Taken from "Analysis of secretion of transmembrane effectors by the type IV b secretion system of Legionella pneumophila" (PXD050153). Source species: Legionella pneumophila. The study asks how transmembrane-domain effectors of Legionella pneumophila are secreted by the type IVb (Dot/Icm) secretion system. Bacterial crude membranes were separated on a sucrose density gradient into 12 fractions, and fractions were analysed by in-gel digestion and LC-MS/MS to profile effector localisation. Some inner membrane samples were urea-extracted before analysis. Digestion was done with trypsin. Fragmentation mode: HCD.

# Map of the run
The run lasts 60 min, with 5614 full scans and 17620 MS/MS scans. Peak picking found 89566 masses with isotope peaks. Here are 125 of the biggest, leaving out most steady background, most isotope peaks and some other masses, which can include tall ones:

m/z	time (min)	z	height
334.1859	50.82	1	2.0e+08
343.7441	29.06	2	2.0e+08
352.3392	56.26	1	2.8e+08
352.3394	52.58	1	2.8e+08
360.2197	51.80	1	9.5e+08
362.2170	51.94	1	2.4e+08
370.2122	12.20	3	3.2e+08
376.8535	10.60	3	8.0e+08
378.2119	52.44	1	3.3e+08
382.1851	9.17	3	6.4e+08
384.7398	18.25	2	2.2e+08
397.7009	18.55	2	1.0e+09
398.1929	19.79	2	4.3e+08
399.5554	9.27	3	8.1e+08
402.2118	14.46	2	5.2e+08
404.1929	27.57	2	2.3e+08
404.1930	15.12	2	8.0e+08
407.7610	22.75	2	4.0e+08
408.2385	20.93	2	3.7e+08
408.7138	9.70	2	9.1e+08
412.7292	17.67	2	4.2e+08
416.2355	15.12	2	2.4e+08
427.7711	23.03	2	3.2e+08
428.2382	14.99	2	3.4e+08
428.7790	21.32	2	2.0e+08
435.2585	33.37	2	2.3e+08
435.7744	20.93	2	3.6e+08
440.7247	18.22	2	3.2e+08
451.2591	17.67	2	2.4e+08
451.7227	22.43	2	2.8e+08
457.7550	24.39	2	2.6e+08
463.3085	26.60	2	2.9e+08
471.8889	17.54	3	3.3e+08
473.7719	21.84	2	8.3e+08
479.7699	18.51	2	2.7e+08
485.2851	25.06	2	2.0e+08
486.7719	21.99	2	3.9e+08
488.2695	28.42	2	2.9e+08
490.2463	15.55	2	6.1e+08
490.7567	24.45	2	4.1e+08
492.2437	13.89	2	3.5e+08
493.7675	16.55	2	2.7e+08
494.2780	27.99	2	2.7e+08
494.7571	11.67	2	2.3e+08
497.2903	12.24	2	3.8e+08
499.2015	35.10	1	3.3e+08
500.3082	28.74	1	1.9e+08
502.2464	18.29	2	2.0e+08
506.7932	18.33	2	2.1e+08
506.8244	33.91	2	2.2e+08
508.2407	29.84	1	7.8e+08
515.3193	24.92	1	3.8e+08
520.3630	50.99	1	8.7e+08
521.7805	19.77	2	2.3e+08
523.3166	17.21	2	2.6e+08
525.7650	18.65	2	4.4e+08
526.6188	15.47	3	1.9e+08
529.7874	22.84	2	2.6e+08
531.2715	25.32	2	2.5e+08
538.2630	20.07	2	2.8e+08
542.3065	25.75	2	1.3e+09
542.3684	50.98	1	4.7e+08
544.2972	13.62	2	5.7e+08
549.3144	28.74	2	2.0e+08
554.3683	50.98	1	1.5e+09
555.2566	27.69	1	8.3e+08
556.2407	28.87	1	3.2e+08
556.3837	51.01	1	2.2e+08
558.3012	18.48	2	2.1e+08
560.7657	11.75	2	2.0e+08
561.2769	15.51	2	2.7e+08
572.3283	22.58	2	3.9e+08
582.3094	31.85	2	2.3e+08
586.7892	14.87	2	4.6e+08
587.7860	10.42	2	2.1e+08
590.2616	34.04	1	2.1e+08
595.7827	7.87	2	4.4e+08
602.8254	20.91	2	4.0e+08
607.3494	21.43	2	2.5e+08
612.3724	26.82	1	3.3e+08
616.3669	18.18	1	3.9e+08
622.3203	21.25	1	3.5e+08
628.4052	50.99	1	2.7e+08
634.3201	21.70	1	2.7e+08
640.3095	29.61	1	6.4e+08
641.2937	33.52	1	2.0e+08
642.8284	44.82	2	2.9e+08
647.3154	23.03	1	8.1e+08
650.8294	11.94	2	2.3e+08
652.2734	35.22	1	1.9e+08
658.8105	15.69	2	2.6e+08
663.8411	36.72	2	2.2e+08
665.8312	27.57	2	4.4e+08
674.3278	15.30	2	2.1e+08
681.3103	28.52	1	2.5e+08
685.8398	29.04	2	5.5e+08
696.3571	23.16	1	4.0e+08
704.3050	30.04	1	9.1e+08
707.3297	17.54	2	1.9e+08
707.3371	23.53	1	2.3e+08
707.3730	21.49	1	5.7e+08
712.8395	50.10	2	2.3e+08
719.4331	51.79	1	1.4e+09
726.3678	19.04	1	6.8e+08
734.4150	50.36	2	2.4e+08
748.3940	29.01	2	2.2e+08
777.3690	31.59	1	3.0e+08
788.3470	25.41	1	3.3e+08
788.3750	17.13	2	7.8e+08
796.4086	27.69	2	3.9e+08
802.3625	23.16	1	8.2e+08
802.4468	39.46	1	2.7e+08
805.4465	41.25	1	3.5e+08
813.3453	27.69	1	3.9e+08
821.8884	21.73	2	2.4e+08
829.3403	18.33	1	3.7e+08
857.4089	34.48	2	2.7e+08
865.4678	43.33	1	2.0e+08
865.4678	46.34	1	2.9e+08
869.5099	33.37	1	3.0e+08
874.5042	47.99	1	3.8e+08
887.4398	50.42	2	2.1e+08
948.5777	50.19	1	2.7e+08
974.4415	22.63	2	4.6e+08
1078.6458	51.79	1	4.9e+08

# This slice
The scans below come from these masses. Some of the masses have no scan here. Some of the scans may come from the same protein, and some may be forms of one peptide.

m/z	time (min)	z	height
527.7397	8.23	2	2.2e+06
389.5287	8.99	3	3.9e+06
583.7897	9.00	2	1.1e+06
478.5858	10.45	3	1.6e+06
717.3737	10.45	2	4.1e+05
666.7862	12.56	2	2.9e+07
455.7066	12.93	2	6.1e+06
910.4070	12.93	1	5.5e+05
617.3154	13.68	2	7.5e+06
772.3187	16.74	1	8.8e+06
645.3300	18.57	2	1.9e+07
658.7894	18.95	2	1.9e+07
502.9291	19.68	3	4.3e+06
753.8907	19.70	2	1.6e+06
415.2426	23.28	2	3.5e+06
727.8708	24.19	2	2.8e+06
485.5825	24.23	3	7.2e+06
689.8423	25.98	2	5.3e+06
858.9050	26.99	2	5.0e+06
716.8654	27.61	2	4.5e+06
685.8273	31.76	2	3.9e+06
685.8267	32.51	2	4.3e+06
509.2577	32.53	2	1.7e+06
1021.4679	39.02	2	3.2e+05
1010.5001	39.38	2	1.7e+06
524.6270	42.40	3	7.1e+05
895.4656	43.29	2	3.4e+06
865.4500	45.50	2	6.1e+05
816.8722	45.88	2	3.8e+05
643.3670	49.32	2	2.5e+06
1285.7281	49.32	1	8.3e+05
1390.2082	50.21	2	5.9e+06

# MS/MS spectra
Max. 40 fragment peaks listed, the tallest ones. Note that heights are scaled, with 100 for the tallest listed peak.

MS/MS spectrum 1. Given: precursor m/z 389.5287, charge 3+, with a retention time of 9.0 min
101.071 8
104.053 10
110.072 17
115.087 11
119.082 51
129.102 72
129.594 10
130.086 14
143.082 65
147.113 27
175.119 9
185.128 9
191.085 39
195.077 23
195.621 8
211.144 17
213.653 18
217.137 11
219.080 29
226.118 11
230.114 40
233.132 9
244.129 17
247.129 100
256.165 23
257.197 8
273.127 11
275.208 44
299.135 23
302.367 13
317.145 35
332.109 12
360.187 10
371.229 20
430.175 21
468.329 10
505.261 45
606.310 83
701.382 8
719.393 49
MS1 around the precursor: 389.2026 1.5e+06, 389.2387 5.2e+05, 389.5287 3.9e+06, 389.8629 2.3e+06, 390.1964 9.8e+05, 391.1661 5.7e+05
Candidate: TQSMITDDKK (99%)
Protein: Ancillary SecYEG translocon subunit (NCTC12000_01670, A0A378K431)
Peak labels: 101.07 [imm Q], 104.05 [imm M], 129.10 [y(1)-H2O], 129.59 [y(2)-NH3++], 130.09 [y(1)-NH3], 147.11 [y(1)], 191.09 [int SM-CO], 195.62 [y(3)++], 219.08 [int SM], 230.11 [b(2)], 244.13 [y(4)-H2O++], 257.20 [y(2)-H2O], 275.21 [y(2)], 299.14 [b(3)-H2O], 317.15 [b(3)], 332.11 [int TDD], 430.18 [b(4)-H2O], 505.26 [y(4)], 606.31 [y(5)], 701.38 [y(6)-H2O], 719.39 [y(6)]

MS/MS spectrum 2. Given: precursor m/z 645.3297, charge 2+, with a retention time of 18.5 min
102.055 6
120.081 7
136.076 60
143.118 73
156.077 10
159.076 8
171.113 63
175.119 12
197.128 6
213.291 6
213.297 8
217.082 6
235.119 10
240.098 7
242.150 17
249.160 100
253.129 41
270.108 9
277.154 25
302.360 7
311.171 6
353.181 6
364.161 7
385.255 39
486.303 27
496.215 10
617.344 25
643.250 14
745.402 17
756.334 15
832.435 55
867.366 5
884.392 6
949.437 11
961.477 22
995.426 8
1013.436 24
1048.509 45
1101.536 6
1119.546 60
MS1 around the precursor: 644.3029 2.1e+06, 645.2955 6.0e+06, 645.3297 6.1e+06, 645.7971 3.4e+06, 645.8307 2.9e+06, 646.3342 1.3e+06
Candidate: AVASESQMTPLR (99%)
Protein: Ancillary SecYEG translocon subunit (NCTC12000_01670, A0A378K431)
Peak labels: 102.06 [imm E], 143.12 [a(2)], 159.08 [int AS], 171.11 [b(2)], 175.12 [y(1)], 217.08 [int SE], 242.15 [b(3)], 311.17 [b(4)-H2O], 385.26 [y(3)], 486.30 [y(4)], 617.34 [y(5)], 745.40 [y(6)], 832.44 [y(7)], 961.48 [y(8)], 1048.51 [y(9)], 1101.54 [y(10)-H2O], 1119.55 [y(10)]

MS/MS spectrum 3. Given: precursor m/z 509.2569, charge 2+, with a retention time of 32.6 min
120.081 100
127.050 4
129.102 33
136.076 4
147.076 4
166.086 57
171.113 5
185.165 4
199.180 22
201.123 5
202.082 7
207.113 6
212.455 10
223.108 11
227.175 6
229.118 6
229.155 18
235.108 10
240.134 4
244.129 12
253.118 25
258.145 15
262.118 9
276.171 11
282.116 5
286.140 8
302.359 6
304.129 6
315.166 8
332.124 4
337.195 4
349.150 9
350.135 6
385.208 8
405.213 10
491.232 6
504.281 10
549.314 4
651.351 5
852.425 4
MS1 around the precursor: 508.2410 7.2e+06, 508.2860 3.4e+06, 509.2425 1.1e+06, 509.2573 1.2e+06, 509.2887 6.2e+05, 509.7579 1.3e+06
Candidate: FKEVFNSF (99%)
Protein: Phospholipase (NCTC12000_00639, A0A378K5C4)
Peak labels: 120.08 [imm F], 166.09 [y(1)], 201.12 [int EV-CO], 202.08 [int NS], 229.12 [int EV], 235.11 [y(2)-H2O], 240.13 [int KE-H2O], 244.13 [b(4)-NH3++], 253.12 [y(2)], 258.15 [int KE], 262.12 [int FN], 276.17 [b(2)], 349.15 [y(3)-H2O], 350.14 [y(3)-NH3], 405.21 [b(3)], 504.28 [b(4)], 651.35 [b(5)], 852.43 [b(7)]

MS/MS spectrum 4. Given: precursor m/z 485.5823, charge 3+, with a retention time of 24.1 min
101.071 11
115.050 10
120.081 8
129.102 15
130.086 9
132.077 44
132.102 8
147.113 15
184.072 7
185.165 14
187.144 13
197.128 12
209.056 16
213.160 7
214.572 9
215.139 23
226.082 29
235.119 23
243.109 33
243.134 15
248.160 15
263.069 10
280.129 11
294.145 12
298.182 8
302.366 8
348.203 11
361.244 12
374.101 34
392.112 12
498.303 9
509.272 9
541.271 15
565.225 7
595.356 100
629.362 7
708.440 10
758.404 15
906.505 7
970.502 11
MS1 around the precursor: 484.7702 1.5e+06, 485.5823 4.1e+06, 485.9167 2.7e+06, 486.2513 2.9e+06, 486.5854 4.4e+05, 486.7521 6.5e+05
Candidate: NQIEDM(+15.99)IPHITK (99%)
Protein: Phospholipase (NCTC12000_00639, A0A378K5C4)
Peak labels: 101.07 [imm Q], 129.10 [y(1)-H2O], 130.09 [y(1)-NH3], 147.11 [y(1)], 187.14 [int IT-CO], 197.13 [int IT-H2O], 215.14 [int IT], 226.08 [b(2)-NH3], 235.12 [int PH], 243.11 [b(2)], 243.13 [int IE], 248.16 [y(2)], 263.07 [int DM(+15.99)], 298.18 [y(5)++], 348.20 [int IPH], 361.24 [y(3)], 374.10 [int EDM(+15.99)-H2O], 392.11 [int EDM(+15.99)], 498.30 [y(4)], 541.27 [y(9)-H2O++], 595.36 [y(5)], 708.44 [y(6)], 906.51 [y(8)-CH4SO], 970.50 [y(8)]

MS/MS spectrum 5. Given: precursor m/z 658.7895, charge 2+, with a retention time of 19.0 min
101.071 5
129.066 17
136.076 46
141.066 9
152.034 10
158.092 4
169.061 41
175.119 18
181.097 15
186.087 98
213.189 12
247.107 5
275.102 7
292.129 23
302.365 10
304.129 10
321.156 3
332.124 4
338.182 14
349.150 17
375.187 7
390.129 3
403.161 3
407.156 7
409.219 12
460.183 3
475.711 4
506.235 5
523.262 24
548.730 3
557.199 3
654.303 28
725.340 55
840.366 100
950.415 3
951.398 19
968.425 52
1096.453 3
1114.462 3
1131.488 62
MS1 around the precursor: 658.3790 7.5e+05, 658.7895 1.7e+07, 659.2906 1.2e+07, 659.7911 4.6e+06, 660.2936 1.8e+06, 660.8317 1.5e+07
Candidate: GQYQDAMNAYR (99%)
Protein: Ancillary SecYEG translocon subunit (NCTC12000_01670, A0A378K431)
Peak labels: 101.07 [imm Q], 136.08 [imm Y], 158.09 [a(2)], 169.06 [b(2)-NH3], 175.12 [y(1)], 186.09 [b(2)], 292.13 [int QY], 321.16 [a(3)], 332.12 [b(3)-NH3], 338.18 [y(2)], 349.15 [b(3)], 407.16 [int YQD], 409.22 [y(3)], 460.18 [b(4)-NH3], 475.71 [y(8)-H2O++], 506.24 [y(4)-NH3], 523.26 [y(4)], 654.30 [y(5)], 725.34 [y(6)], 840.37 [y(7)], 950.42 [y(8)-H2O], 951.40 [y(8)-NH3], 968.43 [y(8)], 1114.46 [y(9)-NH3], 1131.49 [y(9)]

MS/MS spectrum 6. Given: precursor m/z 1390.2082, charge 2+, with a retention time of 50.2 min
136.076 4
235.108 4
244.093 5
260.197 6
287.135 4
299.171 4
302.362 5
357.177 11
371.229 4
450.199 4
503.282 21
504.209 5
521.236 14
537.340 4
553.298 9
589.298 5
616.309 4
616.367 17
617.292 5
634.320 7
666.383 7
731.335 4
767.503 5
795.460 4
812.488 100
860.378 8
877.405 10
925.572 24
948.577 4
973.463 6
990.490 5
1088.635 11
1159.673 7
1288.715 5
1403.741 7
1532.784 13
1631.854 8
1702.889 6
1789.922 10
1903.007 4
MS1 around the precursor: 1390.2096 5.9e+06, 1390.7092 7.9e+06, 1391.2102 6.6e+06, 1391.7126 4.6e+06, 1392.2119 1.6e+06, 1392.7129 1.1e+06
Candidate: AYTNALNELSAVEDEAYLPVINELK (99%)
Protein: Ancillary SecYEG translocon subunit (NCTC12000_01670, A0A378K431)
Peak labels: 136.08 [imm Y], 235.11 [b(2)], 244.09 [int NE], 260.20 [y(2)], 287.14 [int TNA], 299.17 [int NAL], 357.18 [int LNE], 371.23 [y(3)-H2O], 450.20 [b(4)], 503.28 [y(4)], 504.21 [b(5)-NH3], 521.24 [b(5)], 553.30 [int PVINE], 616.31 [b(6)-H2O], 616.37 [y(5)], 617.29 [b(6)-NH3], 634.32 [b(6)], 666.38 [int PVINEL], 731.34 [b(7)-NH3], 795.46 [y(7)-NH3], 812.49 [y(7)], 860.38 [b(8)-NH3], 877.41 [b(8)], 925.57 [y(8)], 973.46 [b(9)-NH3], 990.49 [b(9)], 1088.64 [y(9)], 1159.67 [y(10)], 1288.72 [y(11)], 1403.74 [y(12)], 1532.78 [y(13)], 1631.85 [y(14)], 1702.89 [y(15)], 1789.92 [y(16)], 1903.01 [y(17)]

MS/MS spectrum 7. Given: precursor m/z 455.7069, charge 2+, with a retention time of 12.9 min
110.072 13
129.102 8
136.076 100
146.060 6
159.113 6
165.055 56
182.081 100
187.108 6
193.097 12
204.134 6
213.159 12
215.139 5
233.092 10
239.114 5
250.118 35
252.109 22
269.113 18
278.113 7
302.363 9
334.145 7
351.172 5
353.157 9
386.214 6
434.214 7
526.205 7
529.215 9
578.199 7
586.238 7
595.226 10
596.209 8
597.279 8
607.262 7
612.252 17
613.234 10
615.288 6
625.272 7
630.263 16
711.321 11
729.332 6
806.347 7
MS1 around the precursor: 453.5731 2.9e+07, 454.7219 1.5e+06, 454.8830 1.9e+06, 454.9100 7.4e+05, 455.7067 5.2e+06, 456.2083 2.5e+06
Candidate: NYNHTVY (95%)
Protein: Ancillary SecYEG translocon subunit (NCTC12000_01670, A0A378K431)
Peak labels: 110.07 [imm H], 136.08 [imm Y], 182.08 [y(1)], 239.11 [int HT], 250.12 [a(2)], 252.11 [int NH], 278.11 [b(2)], 353.16 [int NHT], 529.22 [b(4)], 612.25 [b(5)-H2O], 613.23 [b(5)-NH3], 615.29 [y(5)-H2O], 630.26 [b(5)], 711.32 [b(6)-H2O], 729.33 [b(6)]

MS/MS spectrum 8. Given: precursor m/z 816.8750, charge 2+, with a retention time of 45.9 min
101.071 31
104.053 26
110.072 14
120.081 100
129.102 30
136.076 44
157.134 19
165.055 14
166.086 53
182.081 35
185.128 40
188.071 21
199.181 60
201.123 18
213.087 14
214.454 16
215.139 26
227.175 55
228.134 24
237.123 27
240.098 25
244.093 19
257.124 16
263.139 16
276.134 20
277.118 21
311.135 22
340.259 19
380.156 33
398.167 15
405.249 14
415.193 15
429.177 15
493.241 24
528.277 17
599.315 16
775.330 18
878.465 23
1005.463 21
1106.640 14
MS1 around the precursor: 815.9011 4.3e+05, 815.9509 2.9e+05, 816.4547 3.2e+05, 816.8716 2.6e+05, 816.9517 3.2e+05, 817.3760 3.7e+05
Candidate: QQASIAYENMM(+15.99)IAF (55%); else QQASIAYENM(+15.99)MIAF (40%)
Localization is not certain.
Protein: Ancillary SecYEG translocon subunit (NCTC12000_01670, A0A378K431)
Peak labels (best match): 101.07 [a(1)], 104.05 [imm M], 120.08 [imm F], 136.08 [imm Y], 157.13 [int IA-CO], 166.09 [y(1)], 185.13 [int IA], 201.12 [int SI], 237.12 [y(2)], 240.10 [b(2)-NH3], 244.09 [int EN], 257.12 [b(2)], 311.14 [b(3)-NH3], 398.17 [b(4)-NH3], 415.19 [b(4)], 528.28 [b(5)], 599.32 [b(6)], 1005.46 [b(9)]

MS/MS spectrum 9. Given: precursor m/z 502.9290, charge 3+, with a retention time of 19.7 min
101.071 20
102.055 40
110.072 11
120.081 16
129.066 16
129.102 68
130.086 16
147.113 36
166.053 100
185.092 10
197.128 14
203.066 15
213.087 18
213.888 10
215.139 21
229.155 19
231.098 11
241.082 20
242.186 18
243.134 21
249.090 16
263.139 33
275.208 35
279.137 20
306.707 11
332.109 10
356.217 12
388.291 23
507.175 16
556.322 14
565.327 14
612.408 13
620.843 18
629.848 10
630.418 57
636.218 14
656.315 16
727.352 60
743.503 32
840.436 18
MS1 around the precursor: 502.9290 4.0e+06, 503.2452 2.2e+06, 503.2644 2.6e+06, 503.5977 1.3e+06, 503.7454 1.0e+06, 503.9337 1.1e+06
Candidate: M(+15.99)TEEEQLEIIKK (99%)
Protein: Ancillary SecYEG translocon subunit (NCTC12000_01670, A0A378K431)
Peak labels: 101.07 [imm Q], 102.06 [imm E], 129.10 [y(1)-H2O], 130.09 [y(1)-NH3], 147.11 [y(1)], 185.09 [b(2)-CH4SO], 249.09 [b(2)], 275.21 [y(2)], 306.71 [y(5)-H2O++], 356.22 [int LEI], 388.29 [y(3)], 507.18 [b(4)], 556.32 [y(9)-H2O++], 565.33 [y(9)++], 612.41 [y(5)-H2O], 620.84 [y(10)-H2O++], 629.85 [y(10)++], 630.42 [y(5)], 636.22 [b(5)], 743.50 [y(6)]

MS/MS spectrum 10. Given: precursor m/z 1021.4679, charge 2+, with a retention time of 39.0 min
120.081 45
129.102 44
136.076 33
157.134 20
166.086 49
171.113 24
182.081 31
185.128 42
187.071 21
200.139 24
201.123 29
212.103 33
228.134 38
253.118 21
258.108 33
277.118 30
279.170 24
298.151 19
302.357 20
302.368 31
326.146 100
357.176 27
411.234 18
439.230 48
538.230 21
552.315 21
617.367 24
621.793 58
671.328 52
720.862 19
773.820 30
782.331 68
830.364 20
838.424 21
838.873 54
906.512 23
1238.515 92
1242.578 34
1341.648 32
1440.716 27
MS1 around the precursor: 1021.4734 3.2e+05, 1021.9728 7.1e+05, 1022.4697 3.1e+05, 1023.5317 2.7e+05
Candidate: LAM(+15.99)ENYDHFTPNNLIAY (80%); else something unlisted (20%)
Protein: Phospholipase (NCTC12000_00639, A0A378K5C4), if the peptide is right
Peak labels: 120.08 [imm F], 136.08 [imm Y], 157.13 [a(2)], 182.08 [y(1)], 185.13 [b(2)], 253.12 [y(2)], 326.15 [int PNN], 439.23 [int PNNL], 552.32 [int PNNLI], 773.82 [b(13)-NH3++], 782.33 [b(13)++], 830.36 [b(14)-NH3++], 838.87 [b(14)++], 1238.52 [b(10)]

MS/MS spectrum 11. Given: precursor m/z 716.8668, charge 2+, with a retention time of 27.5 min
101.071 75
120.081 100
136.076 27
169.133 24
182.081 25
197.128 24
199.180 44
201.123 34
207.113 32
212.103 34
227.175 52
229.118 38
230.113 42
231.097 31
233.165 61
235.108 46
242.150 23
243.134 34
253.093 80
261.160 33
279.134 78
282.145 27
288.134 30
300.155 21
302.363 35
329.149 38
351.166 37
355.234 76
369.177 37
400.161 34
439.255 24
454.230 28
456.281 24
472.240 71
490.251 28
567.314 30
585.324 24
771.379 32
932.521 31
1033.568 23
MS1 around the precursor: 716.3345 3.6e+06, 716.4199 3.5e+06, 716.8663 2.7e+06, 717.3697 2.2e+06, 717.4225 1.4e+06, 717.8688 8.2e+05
Candidate: DHFTPNNLIAYK (25%); else something unlisted (75%)
Protein: Phospholipase (NCTC12000_00639, A0A378K5C4), if the peptide is right
Peak labels: 120.08 [imm F], 136.08 [imm Y], 253.09 [b(2)], 400.16 [b(3)], 932.52 [y(8)], 1033.57 [y(9)]

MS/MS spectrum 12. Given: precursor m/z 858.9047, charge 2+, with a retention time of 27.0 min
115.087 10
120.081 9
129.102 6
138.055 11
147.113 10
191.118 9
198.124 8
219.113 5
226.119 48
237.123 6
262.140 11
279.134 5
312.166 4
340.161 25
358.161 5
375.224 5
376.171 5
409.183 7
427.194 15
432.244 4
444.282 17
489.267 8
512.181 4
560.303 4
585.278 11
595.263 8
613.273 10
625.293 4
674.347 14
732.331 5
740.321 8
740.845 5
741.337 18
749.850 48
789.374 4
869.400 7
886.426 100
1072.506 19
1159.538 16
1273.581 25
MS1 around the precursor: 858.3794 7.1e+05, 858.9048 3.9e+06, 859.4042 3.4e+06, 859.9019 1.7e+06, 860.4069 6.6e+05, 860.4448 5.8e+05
Candidate: FAPQNSWPDNANLDK (99%)
Protein: Catalase-peroxidase 2 (katG2, Q9WXB9)
Peak labels: 120.08 [imm F], 129.10 [y(1)-H2O], 147.11 [y(1)], 191.12 [a(2)], 198.12 [int PQ-CO], 219.11 [b(2)], 226.12 [int PQ], 262.14 [y(2)], 340.16 [int PQN], 375.22 [y(3)], 427.19 [b(4)-NH3], 489.27 [y(4)], 560.30 [y(5)], 613.27 [int PQNSW], 625.29 [int PDNANL], 674.35 [y(6)], 740.85 [y(13)-H2O++], 741.34 [y(13)-NH3++], 749.85 [y(13)++], 789.37 [y(7)], 869.40 [y(8)-NH3], 886.43 [y(8)], 1072.51 [y(9)], 1159.54 [y(10)], 1273.58 [y(11)]

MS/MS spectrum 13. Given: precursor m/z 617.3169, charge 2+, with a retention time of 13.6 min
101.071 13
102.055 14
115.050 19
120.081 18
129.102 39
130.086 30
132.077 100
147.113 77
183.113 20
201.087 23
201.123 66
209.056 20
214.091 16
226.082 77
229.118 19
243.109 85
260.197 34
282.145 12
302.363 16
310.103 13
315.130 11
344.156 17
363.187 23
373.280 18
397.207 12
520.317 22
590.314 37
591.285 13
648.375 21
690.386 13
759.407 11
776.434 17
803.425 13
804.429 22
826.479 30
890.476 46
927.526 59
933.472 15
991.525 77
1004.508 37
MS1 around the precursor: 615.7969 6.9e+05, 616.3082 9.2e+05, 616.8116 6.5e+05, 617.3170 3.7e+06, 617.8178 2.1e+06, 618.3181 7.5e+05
Candidate: NQTNQQM(+15.99)LLK (99%)
Protein: Phospholipase (NCTC12000_00639, A0A378K5C4)
Peak labels: 101.07 [imm Q], 129.10 [y(1)-H2O], 130.09 [y(1)-NH3], 147.11 [y(1)], 226.08 [b(2)-NH3], 243.11 [b(2)], 260.20 [y(2)], 344.16 [b(3)], 373.28 [y(3)], 520.32 [y(4)], 648.38 [y(5)], 759.41 [y(6)-NH3], 776.43 [y(6)], 826.48 [y(7)-CH4SO], 890.48 [y(7)], 927.53 [y(8)-CH4SO], 991.53 [y(8)]

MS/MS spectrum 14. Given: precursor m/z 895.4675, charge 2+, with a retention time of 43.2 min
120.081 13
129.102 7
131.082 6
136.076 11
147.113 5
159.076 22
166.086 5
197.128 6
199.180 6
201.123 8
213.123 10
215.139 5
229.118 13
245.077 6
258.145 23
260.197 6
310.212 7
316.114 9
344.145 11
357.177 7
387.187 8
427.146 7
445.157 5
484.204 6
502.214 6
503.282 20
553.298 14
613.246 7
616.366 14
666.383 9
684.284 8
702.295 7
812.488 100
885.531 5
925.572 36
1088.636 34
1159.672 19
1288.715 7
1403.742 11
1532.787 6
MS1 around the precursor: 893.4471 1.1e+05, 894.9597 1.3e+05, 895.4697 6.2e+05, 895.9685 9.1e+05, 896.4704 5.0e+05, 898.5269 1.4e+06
Relative to scan 6, the neutral mass is about 989.48 Da lighter. Shared peaks include that scan's y(5), y(7), y(8), y(9), y(10), y(11), y(12) and y(13).
Candidate: SAVEDEAYLPVINELK (99%)
Protein: Ancillary SecYEG translocon subunit (NCTC12000_01670, A0A378K431)
Peak labels: 129.10 [y(1)-H2O], 131.08 [a(2)], 136.08 [imm Y], 147.11 [y(1)], 159.08 [b(2)], 197.13 [int PV], 201.12 [int VE-CO], 229.12 [int VE], 245.08 [int ED], 258.15 [b(3)], 260.20 [y(2)], 310.21 [int LPV], 316.11 [int DEA], 344.15 [int VED], 357.18 [int INE], 387.19 [b(4)], 445.16 [int EDEA], 484.20 [b(5)-H2O], 502.21 [b(5)], 503.28 [y(4)], 553.30 [int PVINE], 613.25 [b(6)-H2O], 616.37 [y(5)], 666.38 [int PVINEL], 684.28 [b(7)-H2O], 702.30 [b(7)], 812.49 [y(7)], 925.57 [y(8)], 1088.64 [y(9)], 1159.67 [y(10)], 1288.72 [y(11)], 1403.74 [y(12)], 1532.79 [y(13)]

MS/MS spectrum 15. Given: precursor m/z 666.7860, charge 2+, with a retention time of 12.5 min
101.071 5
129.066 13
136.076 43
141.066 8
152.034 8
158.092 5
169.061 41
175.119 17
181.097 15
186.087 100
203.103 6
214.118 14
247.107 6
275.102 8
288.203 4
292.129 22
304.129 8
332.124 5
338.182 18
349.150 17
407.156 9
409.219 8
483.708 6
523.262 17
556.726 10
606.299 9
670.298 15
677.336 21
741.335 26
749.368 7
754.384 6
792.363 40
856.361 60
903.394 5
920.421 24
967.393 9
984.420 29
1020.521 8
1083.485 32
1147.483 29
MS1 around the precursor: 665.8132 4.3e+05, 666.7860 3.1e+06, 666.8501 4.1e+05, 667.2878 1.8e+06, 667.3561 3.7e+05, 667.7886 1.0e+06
Against scan 5, this peptide measures about 15.99 Da heavier. The peaks in common include scan 5's b(2), b(3), y(1), y(2), y(3) and y(4). Moved by the same mass: scan 5's y(5) to 670.30, y(6) to 741.34, y(7) to 856.36, y(8) to 984.42, y(9) to 1147.48.
Candidate: GQYQDAM(+15.99)NAYR (99%)
Protein: Ancillary SecYEG translocon subunit (NCTC12000_01670, A0A378K431)
Peak labels: 101.07 [imm Q], 136.08 [imm Y], 158.09 [a(2)], 169.06 [b(2)-NH3], 175.12 [y(1)], 186.09 [b(2)], 292.13 [int QY], 332.12 [b(3)-NH3], 338.18 [y(2)], 349.15 [b(3)], 407.16 [int YQD], 409.22 [y(3)], 483.71 [y(8)-H2O++], 523.26 [y(4)], 606.30 [y(5)-CH4SO], 670.30 [y(5)], 677.34 [y(6)-CH4SO], 741.34 [y(6)], 792.36 [y(7)-CH4SO], 856.36 [y(7)], 920.42 [y(8)-CH4SO], 967.39 [y(8)-NH3], 984.42 [y(8)], 1083.49 [y(9)-CH4SO], 1147.48 [y(9)]

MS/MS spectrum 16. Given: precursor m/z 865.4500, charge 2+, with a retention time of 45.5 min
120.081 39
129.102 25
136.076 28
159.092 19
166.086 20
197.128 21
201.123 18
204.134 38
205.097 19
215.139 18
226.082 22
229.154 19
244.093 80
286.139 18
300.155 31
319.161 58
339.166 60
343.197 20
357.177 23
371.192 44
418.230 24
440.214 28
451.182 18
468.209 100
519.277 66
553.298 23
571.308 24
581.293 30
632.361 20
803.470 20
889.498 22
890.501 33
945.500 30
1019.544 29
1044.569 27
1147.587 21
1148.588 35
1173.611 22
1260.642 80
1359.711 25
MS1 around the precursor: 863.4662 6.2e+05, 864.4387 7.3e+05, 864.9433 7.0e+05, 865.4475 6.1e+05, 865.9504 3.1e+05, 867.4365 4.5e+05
Candidate: N(+0.98)AIAVSEVEDLNSVIR (90%)
Protein: Phospholipase (NCTC12000_00639, A0A378K5C4)
Peak labels: 300.16 [b(3)], 343.20 [a(4)], 371.19 [b(4)], 945.50 [y(8)], 1044.57 [y(9)], 1173.61 [y(10)], 1260.64 [y(11)], 1359.71 [y(12)]

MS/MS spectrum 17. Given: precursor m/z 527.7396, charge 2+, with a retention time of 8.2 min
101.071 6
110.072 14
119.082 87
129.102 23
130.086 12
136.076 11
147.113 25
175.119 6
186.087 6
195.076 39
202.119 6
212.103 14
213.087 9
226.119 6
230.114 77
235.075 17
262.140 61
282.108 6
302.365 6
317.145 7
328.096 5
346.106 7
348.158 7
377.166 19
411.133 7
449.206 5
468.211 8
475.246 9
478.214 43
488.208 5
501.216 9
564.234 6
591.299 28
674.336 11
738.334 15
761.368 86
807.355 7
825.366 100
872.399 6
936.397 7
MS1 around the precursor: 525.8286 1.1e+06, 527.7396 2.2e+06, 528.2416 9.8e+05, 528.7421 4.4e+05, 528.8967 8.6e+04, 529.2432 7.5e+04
Relative to scan 1, the neutral mass is about 112.10 Da lighter. Recurring here: scan 1's b(2), b(3) and y(1).
Candidate: TQSM(+15.99)ITDDK (99%)
Protein: Ancillary SecYEG translocon subunit (NCTC12000_01670, A0A378K431)
Peak labels: 101.07 [imm Q], 129.10 [y(1)-H2O], 130.09 [y(1)-NH3], 147.11 [y(1)], 202.12 [a(2)], 212.10 [b(2)-H2O], 213.09 [b(2)-NH3], 230.11 [b(2)], 235.08 [int SM(+15.99)], 262.14 [y(2)], 317.15 [b(3)], 348.16 [int SM(+15.99)I], 377.17 [y(3)], 449.21 [int SM(+15.99)IT], 468.21 [y(8)-H2O++], 478.21 [y(4)], 591.30 [y(5)], 674.34 [y(6)-CH4SO], 738.33 [y(6)], 761.37 [y(7)-CH4SO], 807.36 [y(7)-H2O], 825.37 [y(7)], 936.40 [y(8)-NH3]

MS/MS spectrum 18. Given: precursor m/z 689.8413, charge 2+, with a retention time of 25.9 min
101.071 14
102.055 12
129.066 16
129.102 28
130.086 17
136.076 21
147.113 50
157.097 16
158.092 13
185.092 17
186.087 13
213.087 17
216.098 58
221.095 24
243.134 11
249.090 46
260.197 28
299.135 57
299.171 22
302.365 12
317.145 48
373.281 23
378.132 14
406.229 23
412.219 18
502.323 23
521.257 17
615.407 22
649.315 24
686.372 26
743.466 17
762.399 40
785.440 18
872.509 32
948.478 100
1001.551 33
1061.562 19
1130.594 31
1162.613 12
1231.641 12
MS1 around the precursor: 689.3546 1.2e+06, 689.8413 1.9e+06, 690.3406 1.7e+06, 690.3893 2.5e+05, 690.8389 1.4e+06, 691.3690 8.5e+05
Against scan 9, the neutral mass is about 128.10 Da lighter. Shared peaks include that scan's b(2) and y(1). Shifted by that mass: scan 9's y(3) to 260.20 (y(2) here), y(5) to 502.32 (y(4) here), y(6) to 615.41 (y(5) here).
Candidate: M(+15.99)TEEEQLEIIK (99%)
Protein: Ancillary SecYEG translocon subunit (NCTC12000_01670, A0A378K431)
Peak labels: 101.07 [imm Q], 102.06 [imm E], 129.10 [y(1)-H2O], 130.09 [y(1)-NH3], 147.11 [y(1)], 185.09 [b(2)-CH4SO], 221.10 [a(2)], 249.09 [b(2)], 260.20 [y(2)], 373.28 [y(3)], 378.13 [b(3)], 502.32 [y(4)], 615.41 [y(5)], 743.47 [y(6)], 872.51 [y(7)], 1001.55 [y(8)], 1130.59 [y(9)], 1231.64 [y(10)]

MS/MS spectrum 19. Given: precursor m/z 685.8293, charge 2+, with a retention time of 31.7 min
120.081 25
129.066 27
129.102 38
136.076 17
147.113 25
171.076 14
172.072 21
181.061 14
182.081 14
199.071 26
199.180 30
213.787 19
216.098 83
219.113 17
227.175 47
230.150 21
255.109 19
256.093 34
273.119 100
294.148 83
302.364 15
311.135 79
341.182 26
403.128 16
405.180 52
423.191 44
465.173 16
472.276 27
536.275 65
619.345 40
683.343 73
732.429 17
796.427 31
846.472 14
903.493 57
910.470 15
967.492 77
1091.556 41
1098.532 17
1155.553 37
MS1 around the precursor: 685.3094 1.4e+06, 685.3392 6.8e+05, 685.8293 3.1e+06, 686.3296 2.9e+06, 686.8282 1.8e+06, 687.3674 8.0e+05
Candidate: TNGMGNLFLEM(+15.99)K (99%)
Protein: Ancillary SecYEG translocon subunit (NCTC12000_01670, A0A378K431)
Peak labels: 120.08 [imm F], 129.10 [y(1)-H2O], 147.11 [y(1)], 172.07 [int NG], 199.07 [b(2)-NH3], 216.10 [b(2)], 230.15 [y(2)-CH4SO], 255.11 [b(3)-H2O], 256.09 [b(3)-NH3], 273.12 [b(3)], 294.15 [y(2)], 405.18 [y(3)-H2O], 423.19 [y(3)], 472.28 [y(4)-CH4SO], 536.28 [y(4)], 619.35 [y(5)-CH4SO], 683.34 [y(5)], 732.43 [y(6)-CH4SO], 796.43 [y(6)], 846.47 [y(7)-CH4SO], 903.49 [y(8)-CH4SO], 910.47 [y(7)], 967.49 [y(8)], 1091.56 [y(10)-CH4SO], 1098.53 [y(9)], 1155.55 [y(10)]

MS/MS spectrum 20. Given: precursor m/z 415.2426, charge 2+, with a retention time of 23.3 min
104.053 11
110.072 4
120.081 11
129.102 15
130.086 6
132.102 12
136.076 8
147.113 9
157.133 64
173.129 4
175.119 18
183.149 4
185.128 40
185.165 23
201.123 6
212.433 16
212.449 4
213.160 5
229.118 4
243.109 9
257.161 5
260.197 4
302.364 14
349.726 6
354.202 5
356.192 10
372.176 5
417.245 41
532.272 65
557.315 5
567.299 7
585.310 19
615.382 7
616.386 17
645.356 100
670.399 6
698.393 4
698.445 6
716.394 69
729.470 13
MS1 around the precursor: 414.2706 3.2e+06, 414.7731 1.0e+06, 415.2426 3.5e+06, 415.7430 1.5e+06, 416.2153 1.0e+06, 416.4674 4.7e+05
Candidate: LAIDE(+14.02)VR (90%)
Protein: Ancillary SecYEG translocon subunit (NCTC12000_01670, A0A378K431)
Peak labels: 157.13 [a(2)], 175.12 [y(1)], 185.13 [b(2)], 201.12 [int ID-CO], 229.12 [int ID], 257.16 [y(2)-NH3], 372.18 [int IDE(+14.02)], 417.25 [y(3)], 532.27 [y(4)], 645.36 [y(5)], 716.39 [y(6)]

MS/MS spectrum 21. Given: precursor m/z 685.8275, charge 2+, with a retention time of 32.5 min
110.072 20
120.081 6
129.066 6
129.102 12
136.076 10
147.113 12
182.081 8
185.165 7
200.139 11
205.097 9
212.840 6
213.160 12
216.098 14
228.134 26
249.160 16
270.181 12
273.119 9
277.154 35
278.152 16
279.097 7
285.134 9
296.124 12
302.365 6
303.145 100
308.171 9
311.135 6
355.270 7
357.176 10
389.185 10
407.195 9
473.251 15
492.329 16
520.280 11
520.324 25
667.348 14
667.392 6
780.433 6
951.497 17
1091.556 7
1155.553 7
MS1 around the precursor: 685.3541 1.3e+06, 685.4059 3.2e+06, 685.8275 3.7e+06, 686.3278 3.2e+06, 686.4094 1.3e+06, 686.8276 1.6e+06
The same precursor as scan 19. A modification may sit on another residue here, which would move the fragments between the two sites. Recurring here: scan 19's b(2), b(3), y(1) and y(10).
Candidate: TNGM(+15.99)GNLFLEMK (99%)
Protein: Ancillary SecYEG translocon subunit (NCTC12000_01670, A0A378K431)
Peak labels: 120.08 [imm F], 129.10 [y(1)-H2O], 147.11 [y(1)], 216.10 [b(2)], 273.12 [b(3)], 278.15 [y(2)], 389.19 [y(3)-H2O], 407.20 [y(3)], 520.28 [y(4)], 667.35 [y(5)], 780.43 [y(6)], 951.50 [y(8)], 1091.56 [y(10)-CH4SO], 1155.55 [y(10)]

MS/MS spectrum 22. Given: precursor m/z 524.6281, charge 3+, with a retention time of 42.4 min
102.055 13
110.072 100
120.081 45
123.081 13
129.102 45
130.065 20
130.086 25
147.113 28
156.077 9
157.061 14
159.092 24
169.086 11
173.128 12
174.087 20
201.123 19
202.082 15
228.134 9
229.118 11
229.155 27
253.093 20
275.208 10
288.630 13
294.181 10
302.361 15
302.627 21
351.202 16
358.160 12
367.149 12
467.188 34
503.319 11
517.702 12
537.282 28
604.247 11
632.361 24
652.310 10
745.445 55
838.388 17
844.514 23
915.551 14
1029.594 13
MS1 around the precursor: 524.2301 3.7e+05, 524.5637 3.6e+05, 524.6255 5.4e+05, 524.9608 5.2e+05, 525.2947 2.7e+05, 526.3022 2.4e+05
Candidate: NSLDLNAVIEDLKK (99%)
Protein: Catalase-peroxidase 2 (katG2, Q9WXB9)
Peak labels: 102.06 [imm E], 129.10 [y(1)-H2O], 130.09 [y(1)-NH3], 147.11 [y(1)], 174.09 [a(2)], 202.08 [b(2)], 275.21 [y(2)], 358.16 [int IED], 503.32 [y(4)], 632.36 [y(5)], 745.45 [y(6)], 844.51 [y(7)], 915.55 [y(8)], 1029.59 [y(9)]

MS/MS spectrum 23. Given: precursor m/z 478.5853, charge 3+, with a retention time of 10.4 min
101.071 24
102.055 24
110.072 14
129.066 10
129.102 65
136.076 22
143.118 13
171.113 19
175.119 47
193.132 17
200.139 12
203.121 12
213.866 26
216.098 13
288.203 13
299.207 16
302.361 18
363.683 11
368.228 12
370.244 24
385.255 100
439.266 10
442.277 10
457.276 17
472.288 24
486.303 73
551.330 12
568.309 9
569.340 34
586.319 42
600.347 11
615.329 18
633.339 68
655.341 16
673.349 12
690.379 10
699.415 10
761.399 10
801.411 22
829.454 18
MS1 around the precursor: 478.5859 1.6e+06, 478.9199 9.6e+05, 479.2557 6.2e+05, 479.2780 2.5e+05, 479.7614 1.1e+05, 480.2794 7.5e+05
Relative to scan 2, the neutral mass is about 144.09 Da heavier. Recurring here: that scan's y(1), y(3) and y(4).
Candidate: KAVASESQM(+15.99)TPLR (99%)
Protein: Ancillary SecYEG translocon subunit (NCTC12000_01670, A0A378K431)
Peak labels: 101.07 [imm Q], 102.06 [imm E], 143.12 [int AV-CO], 171.11 [int AV], 175.12 [y(1)], 193.13 [y(3)++], 200.14 [b(2)], 216.10 [int SQ], 288.20 [y(2)], 299.21 [b(3)], 368.23 [y(3)-NH3], 370.24 [b(4)], 385.26 [y(3)], 439.27 [b(5)-H2O], 457.28 [b(5)], 486.30 [y(4)], 568.31 [b(6)-H2O], 569.34 [y(5)-CH4SO], 586.32 [b(6)], 615.33 [y(5)-H2O], 633.34 [y(5)], 655.34 [b(7)-H2O], 673.35 [b(7)], 761.40 [y(6)], 801.41 [b(8)]

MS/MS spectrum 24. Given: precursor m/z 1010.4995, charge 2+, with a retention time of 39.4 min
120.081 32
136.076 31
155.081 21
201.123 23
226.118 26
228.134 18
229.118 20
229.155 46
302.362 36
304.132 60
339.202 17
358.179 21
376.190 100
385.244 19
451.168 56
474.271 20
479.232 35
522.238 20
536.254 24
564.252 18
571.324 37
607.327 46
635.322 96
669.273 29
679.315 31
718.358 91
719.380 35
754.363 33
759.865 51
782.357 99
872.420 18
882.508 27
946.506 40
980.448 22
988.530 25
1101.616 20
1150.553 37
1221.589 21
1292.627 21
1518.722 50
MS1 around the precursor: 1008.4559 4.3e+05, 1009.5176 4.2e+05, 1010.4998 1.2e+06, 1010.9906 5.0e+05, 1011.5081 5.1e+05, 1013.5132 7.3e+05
Candidate: YLGPAPEAAGIEEQGFGWK (90%)
Protein: Catalase-peroxidase 2 (katG2, Q9WXB9)
Peak labels: 120.08 [imm F], 136.08 [imm Y], 759.87 [y(14)++], 872.42 [y(17)++], 980.45 [y(8)], 1150.55 [y(10)], 1221.59 [y(11)], 1292.63 [y(12)], 1518.72 [y(14)]

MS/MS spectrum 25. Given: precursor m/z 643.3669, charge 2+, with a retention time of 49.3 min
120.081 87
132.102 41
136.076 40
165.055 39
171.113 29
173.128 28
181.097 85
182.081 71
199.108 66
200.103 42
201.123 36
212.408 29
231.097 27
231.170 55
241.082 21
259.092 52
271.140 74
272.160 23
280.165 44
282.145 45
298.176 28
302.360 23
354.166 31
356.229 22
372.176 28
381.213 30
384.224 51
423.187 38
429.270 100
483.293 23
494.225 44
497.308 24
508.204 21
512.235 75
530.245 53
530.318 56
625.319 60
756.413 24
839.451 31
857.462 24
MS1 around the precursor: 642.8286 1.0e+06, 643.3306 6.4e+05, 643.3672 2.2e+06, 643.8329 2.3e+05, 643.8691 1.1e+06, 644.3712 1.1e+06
Candidate: EELSAIITPTVL (99%)
Protein: Phospholipase (NCTC12000_00639, A0A378K5C4)
Peak labels: 132.10 [y(1)], 231.10 [a(2)], 231.17 [y(2)], 241.08 [b(2)-H2O], 259.09 [b(2)], 272.16 [int LSA], 280.17 [int PTV-H2O], 298.18 [int PTV], 354.17 [b(3)-H2O], 372.18 [b(3)], 429.27 [y(4)], 512.24 [b(5)-H2O], 530.25 [b(5)], 530.32 [y(5)], 625.32 [b(6)-H2O], 756.41 [b(7)], 839.45 [b(8)-H2O], 857.46 [b(8)]

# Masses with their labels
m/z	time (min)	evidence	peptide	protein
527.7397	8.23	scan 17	TQSM(+15.99)ITDDK	Ancillary SecYEG translocon subunit (A0A378K431)
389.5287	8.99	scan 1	TQSMITDDKK	Ancillary SecYEG translocon subunit (A0A378K431)
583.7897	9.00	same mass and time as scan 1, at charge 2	TQSMITDDKK	Ancillary SecYEG translocon subunit (A0A378K431)
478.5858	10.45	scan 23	KAVASESQM(+15.99)TPLR	Ancillary SecYEG translocon subunit (A0A378K431)
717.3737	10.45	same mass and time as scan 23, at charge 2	KAVASESQM(+15.99)TPLR	Ancillary SecYEG translocon subunit (A0A378K431)
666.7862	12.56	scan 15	GQYQDAM(+15.99)NAYR	Ancillary SecYEG translocon subunit (A0A378K431)
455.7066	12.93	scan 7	NYNHTVY	Ancillary SecYEG translocon subunit (A0A378K431)
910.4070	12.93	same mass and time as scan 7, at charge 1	NYNHTVY	Ancillary SecYEG translocon subunit (A0A378K431)
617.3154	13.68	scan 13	NQTNQQM(+15.99)LLK	Phospholipase (A0A378K5C4)
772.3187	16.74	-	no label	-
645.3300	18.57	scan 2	AVASESQMTPLR	Ancillary SecYEG translocon subunit (A0A378K431)
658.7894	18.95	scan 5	GQYQDAMNAYR	Ancillary SecYEG translocon subunit (A0A378K431)
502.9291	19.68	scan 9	M(+15.99)TEEEQLEIIKK	Ancillary SecYEG translocon subunit (A0A378K431)
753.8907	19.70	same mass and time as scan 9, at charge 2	M(+15.99)TEEEQLEIIKK	Ancillary SecYEG translocon subunit (A0A378K431)
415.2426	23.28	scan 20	LAIDE(+14.02)VR	Ancillary SecYEG translocon subunit (A0A378K431)
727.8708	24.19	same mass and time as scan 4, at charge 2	NQIEDM(+15.99)IPHITK	Phospholipase (A0A378K5C4)
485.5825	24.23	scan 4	NQIEDM(+15.99)IPHITK	Phospholipase (A0A378K5C4)
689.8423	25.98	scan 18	M(+15.99)TEEEQLEIIK	Ancillary SecYEG translocon subunit (A0A378K431)
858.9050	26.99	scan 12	FAPQNSWPDNANLDK	katG2
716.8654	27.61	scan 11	DHFTPNNLIAYK (only a guess)	Phospholipase (A0A378K5C4), if the peptide is right
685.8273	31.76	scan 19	TNGMGNLFLEM(+15.99)K	Ancillary SecYEG translocon subunit (A0A378K431)
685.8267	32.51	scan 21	TNGM(+15.99)GNLFLEMK	Ancillary SecYEG translocon subunit (A0A378K431)
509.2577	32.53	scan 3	FKEVFNSF	Phospholipase (A0A378K5C4)
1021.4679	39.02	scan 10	LAM(+15.99)ENYDHFTPNNLIAY (uncertain)	Phospholipase (A0A378K5C4), if the peptide is right
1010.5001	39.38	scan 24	YLGPAPEAAGIEEQGFGWK	katG2
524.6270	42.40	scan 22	NSLDLNAVIEDLKK	katG2
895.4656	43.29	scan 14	SAVEDEAYLPVINELK	Ancillary SecYEG translocon subunit (A0A378K431)
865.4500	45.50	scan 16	N(+0.98)AIAVSEVEDLNSVIR	Phospholipase (A0A378K5C4)
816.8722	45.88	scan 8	QQASIAYENMM(+15.99)IAF (site uncertain)	Ancillary SecYEG translocon subunit (A0A378K431)
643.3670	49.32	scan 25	EELSAIITPTVL	Phospholipase (A0A378K5C4)
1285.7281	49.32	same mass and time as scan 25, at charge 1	EELSAIITPTVL	Phospholipase (A0A378K5C4)
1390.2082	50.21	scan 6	AYTNALNELSAVEDEAYLPVINELK	Ancillary SecYEG translocon subunit (A0A378K431)

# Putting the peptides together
- Scans 1, 2, 5, 6, 7, 8, 9, 14, 15, 17, 18, 19, 20, 21 and 23: 13 peptides of Ancillary SecYEG translocon subunit (NCTC12000_01670, A0A378K431). These scans cover residues 5-16, 51-64, 82-88, 114-126, 142-166, 174-203 and 211-220 of its 224 residues.
- Scans 3, 4, 13, 16 and 25: 5 peptides of Phospholipase (NCTC12000_00639, A0A378K5C4). These scans cover residues 103-110, 113-128, 249-260, 300-309 and 331-342 of its 423 residues. Scans 10 and 11 may belong here too.
- Scans 12, 22 and 24: 3 peptides of Catalase-peroxidase 2 (katG2, Q9WXB9). These scans cover residues 69-82, 129-143 and 283-301 of its 749 residues.